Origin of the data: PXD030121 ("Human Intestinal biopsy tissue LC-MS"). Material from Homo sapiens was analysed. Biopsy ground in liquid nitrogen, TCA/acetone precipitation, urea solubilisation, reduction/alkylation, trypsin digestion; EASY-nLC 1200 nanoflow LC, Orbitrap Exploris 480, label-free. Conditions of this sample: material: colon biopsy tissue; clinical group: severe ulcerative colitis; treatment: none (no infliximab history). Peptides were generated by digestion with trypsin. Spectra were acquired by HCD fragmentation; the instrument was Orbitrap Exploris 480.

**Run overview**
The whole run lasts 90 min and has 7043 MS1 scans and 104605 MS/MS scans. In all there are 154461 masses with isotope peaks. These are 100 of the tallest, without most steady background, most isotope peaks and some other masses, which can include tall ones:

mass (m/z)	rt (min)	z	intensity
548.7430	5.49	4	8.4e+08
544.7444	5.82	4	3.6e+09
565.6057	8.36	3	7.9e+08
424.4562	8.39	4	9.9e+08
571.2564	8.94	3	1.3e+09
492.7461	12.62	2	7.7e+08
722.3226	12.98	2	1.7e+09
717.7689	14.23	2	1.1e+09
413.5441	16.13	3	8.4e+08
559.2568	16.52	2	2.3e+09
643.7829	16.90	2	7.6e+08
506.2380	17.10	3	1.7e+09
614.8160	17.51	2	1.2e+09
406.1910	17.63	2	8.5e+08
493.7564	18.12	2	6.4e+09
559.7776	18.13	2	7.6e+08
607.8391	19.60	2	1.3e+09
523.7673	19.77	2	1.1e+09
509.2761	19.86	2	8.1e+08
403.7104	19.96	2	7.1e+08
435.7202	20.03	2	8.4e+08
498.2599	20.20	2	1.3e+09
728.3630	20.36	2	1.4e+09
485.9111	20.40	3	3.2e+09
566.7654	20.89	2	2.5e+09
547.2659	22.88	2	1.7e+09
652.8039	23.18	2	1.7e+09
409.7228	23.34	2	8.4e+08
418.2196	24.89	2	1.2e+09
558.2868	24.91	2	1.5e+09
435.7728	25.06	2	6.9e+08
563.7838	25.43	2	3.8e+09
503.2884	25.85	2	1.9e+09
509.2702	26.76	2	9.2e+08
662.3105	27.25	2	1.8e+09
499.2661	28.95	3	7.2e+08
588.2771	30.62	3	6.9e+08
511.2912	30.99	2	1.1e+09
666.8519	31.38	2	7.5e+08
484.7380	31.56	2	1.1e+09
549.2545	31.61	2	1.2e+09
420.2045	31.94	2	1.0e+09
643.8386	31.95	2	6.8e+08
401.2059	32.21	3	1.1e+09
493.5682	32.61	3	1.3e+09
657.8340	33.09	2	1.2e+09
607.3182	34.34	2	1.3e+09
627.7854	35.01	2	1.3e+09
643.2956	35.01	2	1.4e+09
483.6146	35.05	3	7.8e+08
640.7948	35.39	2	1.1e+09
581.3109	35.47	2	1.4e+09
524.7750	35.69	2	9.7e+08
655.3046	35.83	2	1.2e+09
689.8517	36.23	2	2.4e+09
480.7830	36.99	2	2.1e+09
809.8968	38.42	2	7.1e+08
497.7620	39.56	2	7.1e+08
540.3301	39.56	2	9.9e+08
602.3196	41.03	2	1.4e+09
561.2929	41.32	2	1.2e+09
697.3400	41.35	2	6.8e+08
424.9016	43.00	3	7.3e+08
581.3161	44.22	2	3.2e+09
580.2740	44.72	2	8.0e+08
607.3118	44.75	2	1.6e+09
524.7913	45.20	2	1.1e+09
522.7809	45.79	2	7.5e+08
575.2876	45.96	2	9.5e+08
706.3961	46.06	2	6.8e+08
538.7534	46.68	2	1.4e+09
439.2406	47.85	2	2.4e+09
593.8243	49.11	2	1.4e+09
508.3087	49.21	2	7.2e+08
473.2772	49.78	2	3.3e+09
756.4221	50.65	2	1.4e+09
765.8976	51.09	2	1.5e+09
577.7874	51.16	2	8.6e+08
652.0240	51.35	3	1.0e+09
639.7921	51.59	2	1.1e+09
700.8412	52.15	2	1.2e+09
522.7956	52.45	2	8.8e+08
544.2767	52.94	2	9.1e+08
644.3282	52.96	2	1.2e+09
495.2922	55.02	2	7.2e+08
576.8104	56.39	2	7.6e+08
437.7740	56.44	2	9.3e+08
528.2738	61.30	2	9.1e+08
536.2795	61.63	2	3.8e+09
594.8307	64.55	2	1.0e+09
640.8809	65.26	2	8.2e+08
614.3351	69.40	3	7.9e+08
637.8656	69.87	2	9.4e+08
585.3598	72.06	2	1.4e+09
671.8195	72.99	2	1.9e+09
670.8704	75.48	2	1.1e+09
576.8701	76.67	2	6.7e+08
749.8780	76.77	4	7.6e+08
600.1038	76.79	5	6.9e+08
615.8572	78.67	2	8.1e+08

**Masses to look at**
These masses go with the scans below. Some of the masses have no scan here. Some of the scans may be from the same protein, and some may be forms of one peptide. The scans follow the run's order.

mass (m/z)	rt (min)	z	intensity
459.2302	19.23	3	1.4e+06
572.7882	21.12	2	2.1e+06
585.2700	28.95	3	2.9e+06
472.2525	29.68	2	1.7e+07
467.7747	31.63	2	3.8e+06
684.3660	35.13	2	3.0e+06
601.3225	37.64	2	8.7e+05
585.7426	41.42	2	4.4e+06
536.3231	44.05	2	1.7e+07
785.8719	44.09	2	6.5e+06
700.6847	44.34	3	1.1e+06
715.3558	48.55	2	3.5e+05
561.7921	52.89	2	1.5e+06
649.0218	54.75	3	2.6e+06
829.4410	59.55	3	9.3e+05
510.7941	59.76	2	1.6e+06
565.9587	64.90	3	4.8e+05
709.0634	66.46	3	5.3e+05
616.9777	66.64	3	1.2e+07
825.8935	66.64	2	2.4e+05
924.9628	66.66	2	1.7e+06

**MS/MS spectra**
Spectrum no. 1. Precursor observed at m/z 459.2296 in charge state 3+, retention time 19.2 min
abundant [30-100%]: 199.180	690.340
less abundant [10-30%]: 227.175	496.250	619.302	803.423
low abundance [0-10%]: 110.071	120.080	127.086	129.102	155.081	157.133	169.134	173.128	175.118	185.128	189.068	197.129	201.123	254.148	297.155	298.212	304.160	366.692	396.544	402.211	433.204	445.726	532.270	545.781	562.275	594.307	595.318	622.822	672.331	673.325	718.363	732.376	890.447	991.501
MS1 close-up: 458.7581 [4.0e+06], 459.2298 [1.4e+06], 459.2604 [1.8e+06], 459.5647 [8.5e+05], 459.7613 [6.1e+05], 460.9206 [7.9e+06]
Matched peaks: 110.071 imm H | 175.118 y1 | 189.068 b2 | 366.692 y6^2 | 396.544 y11^3 | 402.211 y7^2 | 445.726 y8^2 | 496.250 y4 | 545.781 y10^2 | 594.307 y11^2 | 595.318 y5 | 622.822 y12^2 | 732.376 y6 | 890.447 y8 | 991.501 y9
Peptide matches:
1. MGPVTSAHVGTYR, 99%
Source protein: Leukocyte immunoglobulin-like receptor subfamily A member 2 (LILRA2, Q8N149)
Likely also present: LLASVEER/2 at m/z 458.76, with 227.175 b2 | 298.212 b3 | 304.160 y2 | 433.204 y3 | 532.270 y4 | 619.302 y5 | 690.340 y6 | 803.423 y7

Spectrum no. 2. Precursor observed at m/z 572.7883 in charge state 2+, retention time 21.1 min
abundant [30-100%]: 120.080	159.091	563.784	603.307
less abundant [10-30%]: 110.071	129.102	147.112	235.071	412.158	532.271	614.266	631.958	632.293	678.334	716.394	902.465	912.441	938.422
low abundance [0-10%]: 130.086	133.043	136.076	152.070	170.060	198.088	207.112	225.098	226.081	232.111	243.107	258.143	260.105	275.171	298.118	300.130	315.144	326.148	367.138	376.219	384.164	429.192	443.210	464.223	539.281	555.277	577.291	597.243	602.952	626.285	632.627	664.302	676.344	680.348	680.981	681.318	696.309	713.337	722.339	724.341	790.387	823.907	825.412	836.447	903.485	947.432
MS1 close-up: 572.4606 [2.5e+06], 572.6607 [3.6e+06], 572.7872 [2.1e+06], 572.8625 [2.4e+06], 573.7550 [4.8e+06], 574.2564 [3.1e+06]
Matched peaks: 129.102 y1-18 | 130.086 y1-17 | 147.112 y1 | 159.091 imm W | 225.098 b2-18 | 226.081 b2-17 | 243.107 b2 | 258.143 y2-17 | 275.171 y2 | 412.158 b3-17 | 429.192 b3 | 532.271 y4 | 563.784 p-18^2 | 603.307 y5 | 716.394 y6 | 724.341 b6-18 | 902.465 y7
Peptide matches:
1. QNWLAEQQK, 99%
Source protein: Guanylate-binding protein 5 (GBP5, Q96PP8)

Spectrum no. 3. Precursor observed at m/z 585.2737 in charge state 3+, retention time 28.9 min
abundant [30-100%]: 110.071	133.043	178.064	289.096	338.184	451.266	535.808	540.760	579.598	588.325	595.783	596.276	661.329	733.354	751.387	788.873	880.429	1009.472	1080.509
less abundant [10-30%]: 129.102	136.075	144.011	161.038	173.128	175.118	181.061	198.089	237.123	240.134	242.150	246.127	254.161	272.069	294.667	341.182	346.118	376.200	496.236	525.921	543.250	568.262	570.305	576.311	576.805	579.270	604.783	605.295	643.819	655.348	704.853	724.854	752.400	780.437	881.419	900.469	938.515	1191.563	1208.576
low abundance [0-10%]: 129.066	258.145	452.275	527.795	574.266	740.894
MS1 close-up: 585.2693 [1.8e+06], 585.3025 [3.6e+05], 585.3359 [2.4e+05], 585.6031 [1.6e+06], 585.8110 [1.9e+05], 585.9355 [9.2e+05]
Matched peaks: 110.071 imm H | 133.043 a1 | 136.075 imm Y | 175.118 y1 | 240.134 GSL-18 internal | 242.150 LQ internal | 258.145 GSL internal | 272.069 b2-17 | 289.096 b2 | 294.667 y4^2 | 338.184 y2 | 346.118 b3 | 376.200 y5^2 | 451.266 y3 | 496.236 y7-18^2 | 540.760 y8^2 | 579.270 p-18^3 | 579.598 p-17^3 | 588.325 y4 | 595.783 y9-18^2 | 596.276 y9-17^2 | 604.783 y9^2 | 661.329 y10^2 | 704.853 y11^2 | 724.854 y12-17^2 | 733.354 y12^2 | 751.387 y5 | 788.873 y13-17^2 | 880.429 y6 | 1009.472 y7 | 1080.509 y8 | 1208.576 y9
Peptide matches:
1. C(cam)QGSLQAEEYHLYR, 90%
Source protein: Leukocyte immunoglobulin-like receptor subfamily A member 2 (LILRA2, Q8N149)

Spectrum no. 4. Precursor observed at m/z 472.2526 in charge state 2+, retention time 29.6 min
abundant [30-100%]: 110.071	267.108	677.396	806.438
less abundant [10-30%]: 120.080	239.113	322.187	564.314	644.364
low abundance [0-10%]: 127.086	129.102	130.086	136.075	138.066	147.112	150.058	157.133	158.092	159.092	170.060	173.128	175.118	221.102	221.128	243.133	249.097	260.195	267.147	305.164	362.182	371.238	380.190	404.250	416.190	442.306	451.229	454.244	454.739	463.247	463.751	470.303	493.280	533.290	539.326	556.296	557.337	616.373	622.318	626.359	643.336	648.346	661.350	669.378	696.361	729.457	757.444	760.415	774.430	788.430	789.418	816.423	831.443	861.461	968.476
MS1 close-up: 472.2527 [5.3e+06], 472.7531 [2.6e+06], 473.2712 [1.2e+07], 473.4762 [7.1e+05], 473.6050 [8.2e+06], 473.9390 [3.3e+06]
Matched peaks: 110.071 imm H | 120.080 imm F | 158.092 y1-17 | 175.118 y1 | 239.113 a2 | 243.133 EL internal | 249.097 b2-18 | 267.108 b2 | 305.164 y2-17 | 322.187 y2 | 362.182 b3-18 | 380.190 b3 | 451.229 y3 | 463.247 p-18^2 | 463.751 p-18^2+i | 493.280 b4 | 564.314 y4 | 622.318 b5 | 677.396 y5 | 788.430 y6-18 | 789.418 y6-17 | 806.438 y6
Peptide matches:
1. HELIEFR, 99%
Source protein: Clathrin heavy chain 1 (CLTC, Q00610)

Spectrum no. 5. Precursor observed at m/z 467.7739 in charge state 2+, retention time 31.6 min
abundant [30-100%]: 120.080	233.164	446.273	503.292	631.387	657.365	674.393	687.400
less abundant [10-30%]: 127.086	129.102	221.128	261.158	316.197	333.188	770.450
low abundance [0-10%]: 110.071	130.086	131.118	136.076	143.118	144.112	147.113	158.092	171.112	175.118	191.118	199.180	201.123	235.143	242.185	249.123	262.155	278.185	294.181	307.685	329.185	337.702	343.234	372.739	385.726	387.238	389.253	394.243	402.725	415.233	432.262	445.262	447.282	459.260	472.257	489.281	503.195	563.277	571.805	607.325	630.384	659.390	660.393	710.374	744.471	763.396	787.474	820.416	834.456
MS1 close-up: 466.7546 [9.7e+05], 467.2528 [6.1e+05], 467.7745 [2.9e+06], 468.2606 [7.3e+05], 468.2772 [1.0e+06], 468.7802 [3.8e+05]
Matched peaks: 120.080 imm F | 143.118 GL-28 internal | 158.092 y1-17 | 171.112 GL internal | 175.118 y1 | 233.164 a2 | 261.158 b2 | 262.155 y2 | 329.185 y6-17^2 | 333.188 y3 | 337.702 y6^2 | 385.726 y7-17^2 | 394.243 y7^2 | 415.233 b3-17 | 432.262 b3 | 446.273 y4 | 459.260 p-17^2 | 472.257 b4-17 | 489.281 b4 | 503.292 y5 | 657.365 y6-17 | 674.393 y6 | 770.450 y7-17 | 787.474 y7
Peptide matches:
1. FLK(carb)GLASR, 90%
Source protein: DNA repair nuclease/redox regulator APEX1 (APEX1, P27695)

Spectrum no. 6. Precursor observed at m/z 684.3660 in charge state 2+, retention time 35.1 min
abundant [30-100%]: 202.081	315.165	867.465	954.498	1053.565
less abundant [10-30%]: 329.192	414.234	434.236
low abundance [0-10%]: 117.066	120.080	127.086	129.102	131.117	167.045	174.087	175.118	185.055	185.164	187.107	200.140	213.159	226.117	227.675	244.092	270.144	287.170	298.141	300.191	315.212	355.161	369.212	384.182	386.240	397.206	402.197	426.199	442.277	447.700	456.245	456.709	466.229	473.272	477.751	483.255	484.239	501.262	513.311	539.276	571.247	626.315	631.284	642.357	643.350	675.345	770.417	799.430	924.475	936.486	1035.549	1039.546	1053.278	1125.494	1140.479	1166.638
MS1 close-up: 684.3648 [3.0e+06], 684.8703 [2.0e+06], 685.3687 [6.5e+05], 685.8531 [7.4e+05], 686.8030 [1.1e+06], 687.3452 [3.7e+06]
Matched peaks: 174.087 a2 | 175.118 y1 | 185.055 b2-17 | 185.164 IV-28 internal | 187.107 VS internal | 202.081 b2 | 213.159 IV internal | 226.117 PQ internal | 287.170 a3 | 298.141 b3-17 | 300.191 IVS internal | 315.165 b3 | 329.192 y3 | 355.161 PQE internal | 386.240 a4 | 397.206 b4-17 | 414.234 b4 | 426.199 PQEA internal | 434.236 y8^2 | 442.277 y4 | 473.272 a5 | 477.751 y9^2 | 483.255 b5-18 | 484.239 b5-17 | 501.262 b5 | 513.311 y5 | 642.357 y6 | 770.417 y7 | 867.465 y8 | 936.486 y9-18 | 954.498 y9 | 1035.549 y10-18 | 1039.546 b10 | 1053.565 y10 | 1166.638 y11
Peptide matches:
1. SNIVSPQEALPGR, 99%
Source protein: Mitochondrial peptide methionine sulfoxide reductase (MSRA, Q9UJ68)

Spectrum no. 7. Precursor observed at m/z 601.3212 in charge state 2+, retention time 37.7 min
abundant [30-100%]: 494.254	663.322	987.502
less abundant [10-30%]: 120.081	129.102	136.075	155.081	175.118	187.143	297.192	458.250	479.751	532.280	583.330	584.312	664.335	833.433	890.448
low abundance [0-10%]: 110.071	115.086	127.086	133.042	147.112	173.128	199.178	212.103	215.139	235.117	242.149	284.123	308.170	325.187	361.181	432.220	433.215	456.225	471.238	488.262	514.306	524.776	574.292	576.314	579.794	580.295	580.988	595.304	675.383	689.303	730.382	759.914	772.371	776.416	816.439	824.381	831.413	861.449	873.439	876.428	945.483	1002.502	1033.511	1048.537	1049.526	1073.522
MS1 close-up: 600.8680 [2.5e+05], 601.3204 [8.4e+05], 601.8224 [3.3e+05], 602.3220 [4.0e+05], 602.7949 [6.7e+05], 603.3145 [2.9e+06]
Matched peaks: 127.086 PG-28 internal | 155.081 PG internal | 175.118 y1 | 187.143 a2 | 212.103 PGG internal | 215.139 b2 | 325.187 LPGG internal | 433.215 y4 | 456.225 PGGIM internal | 494.254 y10^2 | 532.280 y5 | 663.322 y6 | 776.416 y7 | 833.433 y8 | 890.448 y9 | 987.502 y10
Peptide matches:
1. TLPGGIMVNGSR, 99%
Source protein: Guanylate-binding protein 5 (GBP5, Q96PP8)

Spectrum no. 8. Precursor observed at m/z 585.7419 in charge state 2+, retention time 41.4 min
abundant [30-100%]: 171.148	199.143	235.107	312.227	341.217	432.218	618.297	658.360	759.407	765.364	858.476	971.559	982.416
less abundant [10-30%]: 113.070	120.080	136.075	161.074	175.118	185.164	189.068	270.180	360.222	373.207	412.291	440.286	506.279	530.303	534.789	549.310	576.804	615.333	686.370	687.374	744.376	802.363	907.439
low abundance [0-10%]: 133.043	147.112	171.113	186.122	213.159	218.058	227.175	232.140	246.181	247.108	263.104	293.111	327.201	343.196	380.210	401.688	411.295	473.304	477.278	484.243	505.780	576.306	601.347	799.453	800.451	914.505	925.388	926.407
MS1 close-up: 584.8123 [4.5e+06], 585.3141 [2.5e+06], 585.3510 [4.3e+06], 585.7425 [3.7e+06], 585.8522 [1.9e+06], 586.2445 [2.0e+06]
Matched peaks: 120.080 imm F | 133.043 imm C(cam) | 161.074 a2 | 175.118 y1 | 189.068 b2 | 432.218 y4 | 618.297 y5 | 765.364 y6 | 925.388 y7 | 982.416 y8
Peptide matches:
1. GMGC(cam)FWGAER, 99%
Source protein: Mitochondrial peptide methionine sulfoxide reductase (MSRA, Q9UJ68)

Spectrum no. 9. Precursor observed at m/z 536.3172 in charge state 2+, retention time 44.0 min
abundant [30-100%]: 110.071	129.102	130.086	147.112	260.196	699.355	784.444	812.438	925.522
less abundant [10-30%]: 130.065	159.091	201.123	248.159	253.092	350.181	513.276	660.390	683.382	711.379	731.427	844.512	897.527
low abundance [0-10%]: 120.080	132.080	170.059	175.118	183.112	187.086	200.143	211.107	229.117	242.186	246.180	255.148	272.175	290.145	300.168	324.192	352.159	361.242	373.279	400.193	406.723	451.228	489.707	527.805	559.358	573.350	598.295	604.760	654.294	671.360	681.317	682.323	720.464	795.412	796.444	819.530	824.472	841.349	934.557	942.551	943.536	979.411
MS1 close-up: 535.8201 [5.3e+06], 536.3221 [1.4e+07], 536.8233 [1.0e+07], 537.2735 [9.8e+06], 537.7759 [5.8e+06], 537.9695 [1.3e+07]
Matched peaks: 110.071 imm H | 120.080 imm F | 129.102 y1-18 | 130.086 y1-17 | 147.112 y1 | 248.159 y2 | 253.092 b2 | 352.159 b3 | 361.242 y3 | 451.228 b4 | 598.295 b5 | 683.382 a6 | 711.379 b6 | 720.464 y6 | 819.530 y7 | 934.557 y8
Peptide matches:
1. HDVVFLITK, 90%
Source protein: Clathrin heavy chain 1 (CLTC, Q00610)
Likely also present: RNEIWLLK/2 at m/z 536.32, with 260.196 y2 | 373.279 y3 | 400.193 b3 | 513.276 b4 | 559.358 y4 | 699.355 b5 | 812.438 b6 | 925.522 b7

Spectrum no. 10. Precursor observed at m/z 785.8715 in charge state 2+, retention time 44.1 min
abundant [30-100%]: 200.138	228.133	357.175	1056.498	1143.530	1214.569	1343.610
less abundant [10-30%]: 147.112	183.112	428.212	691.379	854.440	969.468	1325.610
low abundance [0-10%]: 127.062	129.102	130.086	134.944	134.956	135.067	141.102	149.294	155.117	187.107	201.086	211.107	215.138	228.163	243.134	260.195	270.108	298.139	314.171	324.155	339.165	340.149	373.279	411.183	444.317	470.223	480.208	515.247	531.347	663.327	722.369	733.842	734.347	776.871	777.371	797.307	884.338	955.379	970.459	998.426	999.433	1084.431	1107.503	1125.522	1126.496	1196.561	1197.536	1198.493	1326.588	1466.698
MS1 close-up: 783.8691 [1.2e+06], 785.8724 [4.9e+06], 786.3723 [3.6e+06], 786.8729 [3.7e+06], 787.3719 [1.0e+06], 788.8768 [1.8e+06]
Matched peaks: 129.102 y1-18 | 130.086 y1-17 | 147.112 y1 | 200.138 a2 | 201.086 EA internal | 211.107 b2-17 | 215.138 LE-28 internal | 228.133 b2 | 243.134 LE internal | 260.195 y2 | 314.171 LEA internal | 339.165 b3-18 | 340.149 b3-17 | 357.175 b3 | 373.279 y3 | 411.183 b4-17 | 428.212 b4 | 444.317 y4 | 515.247 b5 | 531.347 y5 | 691.379 y6 | 776.871 p-18^2 | 777.371 p-18^2+i | 854.440 y7 | 969.468 y8 | 1056.498 y9 | 1125.522 y10-18 | 1126.496 y10-17 | 1143.530 y10 | 1196.561 y11-18 | 1197.536 y11-17 | 1214.569 y11 | 1325.610 y12-18 | 1326.588 y12-17 | 1343.610 y12
Peptide matches:
1. NLEASSDYC(cam)SALLK, 99%
Source protein: Guanylate-binding protein 5 (GBP5, Q96PP8)

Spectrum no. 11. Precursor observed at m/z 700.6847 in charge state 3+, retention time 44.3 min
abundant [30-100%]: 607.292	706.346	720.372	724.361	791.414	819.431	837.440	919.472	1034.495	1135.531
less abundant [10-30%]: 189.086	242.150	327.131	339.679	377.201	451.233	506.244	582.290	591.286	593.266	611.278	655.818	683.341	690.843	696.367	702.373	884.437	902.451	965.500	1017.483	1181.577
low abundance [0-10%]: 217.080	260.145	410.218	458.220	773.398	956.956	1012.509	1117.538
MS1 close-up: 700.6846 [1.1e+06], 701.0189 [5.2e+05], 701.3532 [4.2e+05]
Matched peaks: 189.086 a2 | 217.080 b2 | 242.150 LQ internal | 377.201 y3 | 410.218 b8-18^2 | 451.233 y8-18^2 | 458.220 LQTD internal | 506.244 y4 | 582.290 b11-18^2 | 591.286 b11^2 | 593.266 b6-18 | 607.292 y5 | 611.278 b6 | 690.843 b13^2 | 696.367 a7 | 702.373 y6-18 | 706.346 b7-18 | 720.372 y6 | 724.361 b7 | 773.398 y7-18 | 791.414 y7 | 819.431 b8-18 | 837.440 b8 | 884.437 y16-17^2 | 902.451 y8-17 | 919.472 y8 | 965.500 b9 | 1017.483 y9-17 | 1034.495 y9 | 1117.538 y10-18 | 1135.531 y10 | 1181.577 b11
Peptide matches:
1. ESVSHAILQTDQALTETEK, 99%
Source protein: Guanylate-binding protein 5 (GBP5, Q96PP8)

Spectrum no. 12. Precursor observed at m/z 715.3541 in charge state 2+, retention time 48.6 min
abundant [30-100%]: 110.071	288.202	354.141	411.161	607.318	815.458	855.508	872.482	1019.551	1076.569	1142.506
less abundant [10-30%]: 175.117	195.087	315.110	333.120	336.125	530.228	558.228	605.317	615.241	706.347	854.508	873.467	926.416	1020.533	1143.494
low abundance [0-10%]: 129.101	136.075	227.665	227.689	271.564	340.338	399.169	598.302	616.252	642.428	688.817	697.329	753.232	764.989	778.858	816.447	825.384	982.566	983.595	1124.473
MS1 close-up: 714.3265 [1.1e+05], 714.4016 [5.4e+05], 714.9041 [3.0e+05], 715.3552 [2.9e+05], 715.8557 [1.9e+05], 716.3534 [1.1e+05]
Matched peaks: 110.071 imm H | 175.117 y1 | 195.087 HG internal | 288.202 y2 | 336.125 b3-18 | 354.141 b3 | 411.161 b4 | 558.228 b5 | 605.317 y5 | 607.318 y11^2 | 706.347 p-18^2 | 815.458 y7 | 825.384 b8 | 872.482 y8 | 1019.551 y9 | 1076.569 y10 | 1142.506 b11
Peptide matches:
1. SEHGFGPITTDIR, 99%
Source protein: Mitochondrial peptide methionine sulfoxide reductase (MSRA, Q9UJ68)

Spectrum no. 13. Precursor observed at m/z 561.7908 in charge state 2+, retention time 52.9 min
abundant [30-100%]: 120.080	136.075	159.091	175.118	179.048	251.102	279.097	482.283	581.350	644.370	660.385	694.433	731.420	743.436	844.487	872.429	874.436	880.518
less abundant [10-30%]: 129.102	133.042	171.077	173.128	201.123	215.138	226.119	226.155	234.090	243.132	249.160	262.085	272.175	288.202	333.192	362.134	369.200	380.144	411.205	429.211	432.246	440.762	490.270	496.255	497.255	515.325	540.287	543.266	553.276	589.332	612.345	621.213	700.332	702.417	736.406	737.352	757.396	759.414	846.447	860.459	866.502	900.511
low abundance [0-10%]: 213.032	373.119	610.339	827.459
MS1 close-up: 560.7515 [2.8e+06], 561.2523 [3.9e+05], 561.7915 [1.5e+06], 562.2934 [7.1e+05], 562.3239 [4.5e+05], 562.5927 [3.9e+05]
Matched peaks: 136.075 imm Y | 175.118 y1 | 251.102 a2 | 279.097 b2 | 288.202 y2 | 362.134 b3-18 | 380.144 b3 | 515.325 y4 | 553.276 p-17^2 | 644.370 y5 | 743.436 y6 | 827.459 y7-17 | 844.487 y7
Peptide matches:
1. DYTVENLIR, 99%
Source protein: Leukocyte immunoglobulin-like receptor subfamily A member 2 (LILRA2, Q8N149) (or a close relative)

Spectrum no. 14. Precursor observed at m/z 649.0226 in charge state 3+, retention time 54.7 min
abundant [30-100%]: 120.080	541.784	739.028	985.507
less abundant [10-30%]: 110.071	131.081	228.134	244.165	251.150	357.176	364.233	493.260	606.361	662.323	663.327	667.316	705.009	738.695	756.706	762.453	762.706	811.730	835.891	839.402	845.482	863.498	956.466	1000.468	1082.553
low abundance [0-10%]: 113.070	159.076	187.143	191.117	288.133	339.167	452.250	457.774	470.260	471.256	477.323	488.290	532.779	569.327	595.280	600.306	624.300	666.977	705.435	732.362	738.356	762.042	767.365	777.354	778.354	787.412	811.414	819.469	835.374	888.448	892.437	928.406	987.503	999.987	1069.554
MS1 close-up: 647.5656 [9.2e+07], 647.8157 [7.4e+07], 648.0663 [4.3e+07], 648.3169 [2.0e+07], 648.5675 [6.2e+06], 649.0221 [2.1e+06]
Matched peaks: 110.071 imm H | 120.080 imm F | 131.081 GT-28 internal | 159.076 GT internal | 244.165 y2 | 251.150 b2 | 364.233 b3 | 471.256 y4-17 | 477.323 b4 | 488.290 y4 | 493.260 y9^2 | 532.779 y10-18^2 | 541.784 y10^2 | 595.280 PPTGNQ internal | 606.361 b5 | 705.435 b6 | 762.453 b7 | 787.412 y7 | 845.482 b8-18 | 863.498 b8 | 888.448 y8 | 985.507 y9 | 1082.553 y10
Peptide matches:
1. LHIIEVGTPPTGNQPFPK, 99%
Source protein: Clathrin heavy chain 1 (CLTC, Q00610)

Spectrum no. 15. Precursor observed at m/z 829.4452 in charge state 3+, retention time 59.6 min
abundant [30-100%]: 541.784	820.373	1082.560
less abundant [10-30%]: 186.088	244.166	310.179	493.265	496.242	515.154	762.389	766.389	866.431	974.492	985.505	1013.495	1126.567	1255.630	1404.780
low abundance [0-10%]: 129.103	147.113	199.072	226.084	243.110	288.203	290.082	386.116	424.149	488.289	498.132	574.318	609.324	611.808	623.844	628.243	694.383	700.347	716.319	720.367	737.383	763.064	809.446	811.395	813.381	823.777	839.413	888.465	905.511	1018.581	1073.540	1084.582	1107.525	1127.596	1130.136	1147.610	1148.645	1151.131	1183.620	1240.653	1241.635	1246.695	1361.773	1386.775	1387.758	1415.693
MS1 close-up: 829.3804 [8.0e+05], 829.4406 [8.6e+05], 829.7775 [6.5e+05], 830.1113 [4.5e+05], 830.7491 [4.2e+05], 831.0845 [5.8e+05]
Against scan 14, this peptide measures about 541.27 Da heavier. The peaks in common include that scan's y2, y4, y8, y9, y9^2, y10 and y10^2. Shifted by that mass: scan 14's b3 to 905.511 (b9 here), b4 to 1018.581 (b10 here), b5 to 1147.610 (b11 here), b6 to 1246.695 (b12 here), b8 to 1404.780 (b14 here).
Matched peaks: 129.103 y1-18 | 147.113 y1 | 186.088 b2 | 243.110 NQ internal | 244.166 y2 | 488.289 y4 | 493.265 y9^2 | 541.784 y10^2 | 574.318 b11^2 | 611.808 y12-18^2 | 623.844 b12^2 | 694.383 b14-17^2 | 823.777 p-17^3 | 888.465 y8 | 905.511 b9 | 985.505 y9 | 1018.581 b10 | 1082.560 y10 | 1147.610 b11 | 1151.131 y22^2 | 1183.620 y11 | 1240.653 y12 | 1246.695 b12 | 1386.775 b14-18 | 1387.758 b14-17 | 1404.780 b14
Peptide matches:
1. GQAGGK(carb)LHIIEVGTPPTGNQPFPK, 85%
2. none of these, 15%
Source protein: Clathrin heavy chain 1 (CLTC, Q00610)

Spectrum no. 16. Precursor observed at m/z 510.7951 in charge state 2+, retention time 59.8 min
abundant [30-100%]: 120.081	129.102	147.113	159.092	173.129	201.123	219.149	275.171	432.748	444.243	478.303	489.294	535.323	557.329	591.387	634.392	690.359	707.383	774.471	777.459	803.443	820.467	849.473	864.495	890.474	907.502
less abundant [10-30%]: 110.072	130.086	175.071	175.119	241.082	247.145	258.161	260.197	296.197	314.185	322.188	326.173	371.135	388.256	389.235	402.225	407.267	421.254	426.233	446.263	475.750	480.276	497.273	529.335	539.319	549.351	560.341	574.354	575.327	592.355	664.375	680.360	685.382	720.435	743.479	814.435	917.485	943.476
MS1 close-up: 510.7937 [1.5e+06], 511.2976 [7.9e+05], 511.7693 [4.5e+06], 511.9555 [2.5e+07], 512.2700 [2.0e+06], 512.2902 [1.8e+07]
Matched peaks: 120.081 imm F | 173.129 a2 | 175.119 y1 | 201.123 b2 | 296.197 b3-18 | 322.188 y2 | 402.225 y6-17^2 | 421.254 y3 | 575.327 y4-17 | 592.355 y4 | 690.359 y5-17 | 707.383 y5 | 803.443 y6-17 | 820.467 y6 | 890.474 y7-17 | 907.502 y7
Peptide matches:
1. LSLDK(carb)VFR, 90%
Source protein: Stomatin-like protein 2, mitochondrial (STOML2, Q9UJZ1)

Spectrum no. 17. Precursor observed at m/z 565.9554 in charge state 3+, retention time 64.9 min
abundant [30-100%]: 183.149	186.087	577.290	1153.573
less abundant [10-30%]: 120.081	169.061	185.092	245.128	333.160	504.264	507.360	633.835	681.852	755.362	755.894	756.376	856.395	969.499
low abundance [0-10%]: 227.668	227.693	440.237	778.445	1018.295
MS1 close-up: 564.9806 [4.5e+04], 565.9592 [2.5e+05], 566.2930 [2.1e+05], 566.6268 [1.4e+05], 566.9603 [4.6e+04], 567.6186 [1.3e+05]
Matched peaks: 120.081 imm F | 169.061 b2-17 | 185.092 PS internal | 186.087 b2 | 245.128 FP internal | 333.160 b3 | 440.237 y4 | 504.264 y13^3 | 577.290 y10^2 | 633.835 y11^2 | 755.362 y6 | 755.894 y13^2 | 856.395 y7 | 969.499 y8 | 1153.573 y10
Peptide matches:
1. GQFPIPSITWEHAGR, 99%
Source protein: Leukocyte immunoglobulin-like receptor subfamily A member 2 (LILRA2, Q8N149) (or a close relative)

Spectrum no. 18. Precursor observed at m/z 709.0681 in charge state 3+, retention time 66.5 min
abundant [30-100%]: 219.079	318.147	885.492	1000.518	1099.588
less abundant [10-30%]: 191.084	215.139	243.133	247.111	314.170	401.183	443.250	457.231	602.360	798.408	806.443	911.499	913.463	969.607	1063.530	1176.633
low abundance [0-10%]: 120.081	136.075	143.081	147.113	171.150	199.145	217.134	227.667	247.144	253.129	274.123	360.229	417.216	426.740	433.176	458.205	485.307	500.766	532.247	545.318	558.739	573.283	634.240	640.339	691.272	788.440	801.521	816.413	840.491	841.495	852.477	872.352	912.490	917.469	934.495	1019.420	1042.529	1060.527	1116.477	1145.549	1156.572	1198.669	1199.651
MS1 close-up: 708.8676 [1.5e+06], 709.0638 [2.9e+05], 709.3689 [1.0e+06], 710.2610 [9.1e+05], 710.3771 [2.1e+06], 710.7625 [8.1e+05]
Matched peaks: 147.113 y1 | 485.307 y9^2 | 640.339 b6 | 798.408 b8 | 801.521 y7 | 911.499 b9 | 969.607 y9 | 1042.529 b10 | 1156.572 b11
Peptide matches:
1. RPISADSAIMNPASK(carb)VIALK, 20%
2. RPISADSAIMNPASKVIALK(carb), 10%
3. none of these, 70%
Source protein: Clathrin heavy chain 1 (CLTC, Q00610), if the peptide is right

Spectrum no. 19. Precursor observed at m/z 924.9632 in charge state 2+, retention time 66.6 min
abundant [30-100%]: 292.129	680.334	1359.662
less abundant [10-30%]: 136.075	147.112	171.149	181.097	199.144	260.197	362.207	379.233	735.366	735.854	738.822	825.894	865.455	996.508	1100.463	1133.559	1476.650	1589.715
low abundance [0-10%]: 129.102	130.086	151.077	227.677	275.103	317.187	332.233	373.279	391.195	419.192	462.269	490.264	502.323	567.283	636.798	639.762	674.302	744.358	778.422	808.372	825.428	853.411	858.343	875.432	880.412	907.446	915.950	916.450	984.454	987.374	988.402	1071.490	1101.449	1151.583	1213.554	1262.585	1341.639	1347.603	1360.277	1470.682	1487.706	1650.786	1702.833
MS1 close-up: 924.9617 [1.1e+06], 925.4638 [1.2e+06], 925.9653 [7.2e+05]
Matched peaks: 129.102 y1-18 | 130.086 y1-17 | 136.075 imm Y | 147.112 y1 | 171.149 a2 | 199.144 b2 | 260.197 y2 | 292.129 YQ internal | 362.207 b3 | 373.279 y3 | 391.195 VYQ internal | 462.269 a4 | 490.264 b4 | 502.323 y4 | 567.283 y9^2 | 674.302 b11^2 | 680.334 y11^2 | 735.366 y12-18^2 | 735.854 y12-17^2 | 738.822 b12^2 | 744.358 y12^2 | 778.422 y6 | 825.428 a7 | 825.894 y13^2 | 853.411 b7 | 865.455 y7 | 875.432 y14^2 | 915.950 p-18^2 | 916.450 p-17^2 | 984.454 b8 | 996.508 y8 | 1071.490 b9 | 1133.559 y9 | 1262.585 y10 | 1341.639 y11-18 | 1347.603 b11 | 1359.662 y11 | 1470.682 y12-17 | 1476.650 b12 | 1487.706 y12 | 1589.715 b13 | 1650.786 y13 | 1702.833 b14
Peptide matches:
1. VVYQPEHMSFEELLK, 99%
Source protein: Mitochondrial peptide methionine sulfoxide reductase (MSRA, Q9UJ68)

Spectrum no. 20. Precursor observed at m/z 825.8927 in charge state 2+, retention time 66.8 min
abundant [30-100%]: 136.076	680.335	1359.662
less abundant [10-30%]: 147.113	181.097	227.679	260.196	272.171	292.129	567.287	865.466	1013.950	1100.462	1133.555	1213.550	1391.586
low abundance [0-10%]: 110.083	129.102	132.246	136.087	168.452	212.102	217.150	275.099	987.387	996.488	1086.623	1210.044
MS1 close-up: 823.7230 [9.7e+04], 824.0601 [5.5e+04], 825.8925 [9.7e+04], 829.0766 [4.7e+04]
Relative to scan 19, this peptide measures about 198.14 Da lighter. The two peak together, so the shorter may have broken off the longer in the ion source. The peaks in common include that scan's y1, y2, y7, y9, y9^2, y11 and y11^2. Shifted by that mass: that scan's b4 to 292.129 (b2 here), b13 to 1391.586 (b11 here).
Matched peaks: 129.102 y1-18 | 136.076 imm Y | 147.113 y1 | 260.196 y2 | 275.099 b2-17 | 292.129 b2 | 567.287 y9^2 | 680.335 y11^2 | 865.466 y7 | 1133.555 y9 | 1359.662 y11 | 1391.586 b11
Peptide matches:
1. YQPEHMSFEELLK, 99%
Source protein: Mitochondrial peptide methionine sulfoxide reductase (MSRA, Q9UJ68)

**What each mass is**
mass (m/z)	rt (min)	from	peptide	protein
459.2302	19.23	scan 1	MGPVTSAHVGTYR	LILRA2
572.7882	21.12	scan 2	QNWLAEQQK	GBP5
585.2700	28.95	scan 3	C(cam)QGSLQAEEYHLYR	LILRA2
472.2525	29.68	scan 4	HELIEFR	CLTC
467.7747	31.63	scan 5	FLK(carb)GLASR	APEX1
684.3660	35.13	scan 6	SNIVSPQEALPGR	MSRA
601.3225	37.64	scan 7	TLPGGIMVNGSR	GBP5
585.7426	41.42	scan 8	GMGC(cam)FWGAER	MSRA
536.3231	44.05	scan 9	HDVVFLITK	CLTC
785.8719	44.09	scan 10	NLEASSDYC(cam)SALLK	GBP5
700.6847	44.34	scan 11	ESVSHAILQTDQALTETEK	GBP5
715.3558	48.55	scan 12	SEHGFGPITTDIR	MSRA
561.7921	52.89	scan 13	DYTVENLIR	LILRA2 (or a close relative)
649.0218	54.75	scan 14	LHIIEVGTPPTGNQPFPK	CLTC
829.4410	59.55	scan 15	GQAGGK(carb)LHIIEVGTPPTGNQPFPK	CLTC
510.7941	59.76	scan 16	LSLDK(carb)VFR	STOML2
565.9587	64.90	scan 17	GQFPIPSITWEHAGR	LILRA2 (or a close relative)
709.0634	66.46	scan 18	RPISADSAIMNPASK(carb)VIALK (only a guess)	CLTC, if the peptide is right
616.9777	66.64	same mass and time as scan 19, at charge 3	VVYQPEHMSFEELLK	MSRA
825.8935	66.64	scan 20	YQPEHMSFEELLK	MSRA
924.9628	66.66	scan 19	VVYQPEHMSFEELLK	MSRA

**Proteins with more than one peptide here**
- Scans 1, 3, 13 and 17: 4 peptides of Leukocyte immunoglobulin-like receptor subfamily A member 2 (LILRA2, Q8N149). These scans cover residues 49-62, 80-94, 382-394 and 444-452 of its 483 residues. 2 of the peptides could also come from a close relative.
- Scans 2, 7, 10 and 11: 4 peptides of Guanylate-binding protein 5 (GBP5, Q96PP8). These scans cover residues 279-290, 397-410, 467-485 and 534-542 of its 586 residues.
- Scans 4, 9, 14 and 15: 4 peptides of Clathrin heavy chain 1 (CLTC, Q00610). These scans cover residues 222-245, 270-278 and 1502-1508 of its 1675 residues. Scan 18 may belong here too.
- Scans 6, 8, 12, 19 and 20: 5 peptides of Mitochondrial peptide methionine sulfoxide reductase (MSRA, Q9UJ68). These scans cover residues 28-40, 71-80, 121-135 and 184-196 of its 235 residues.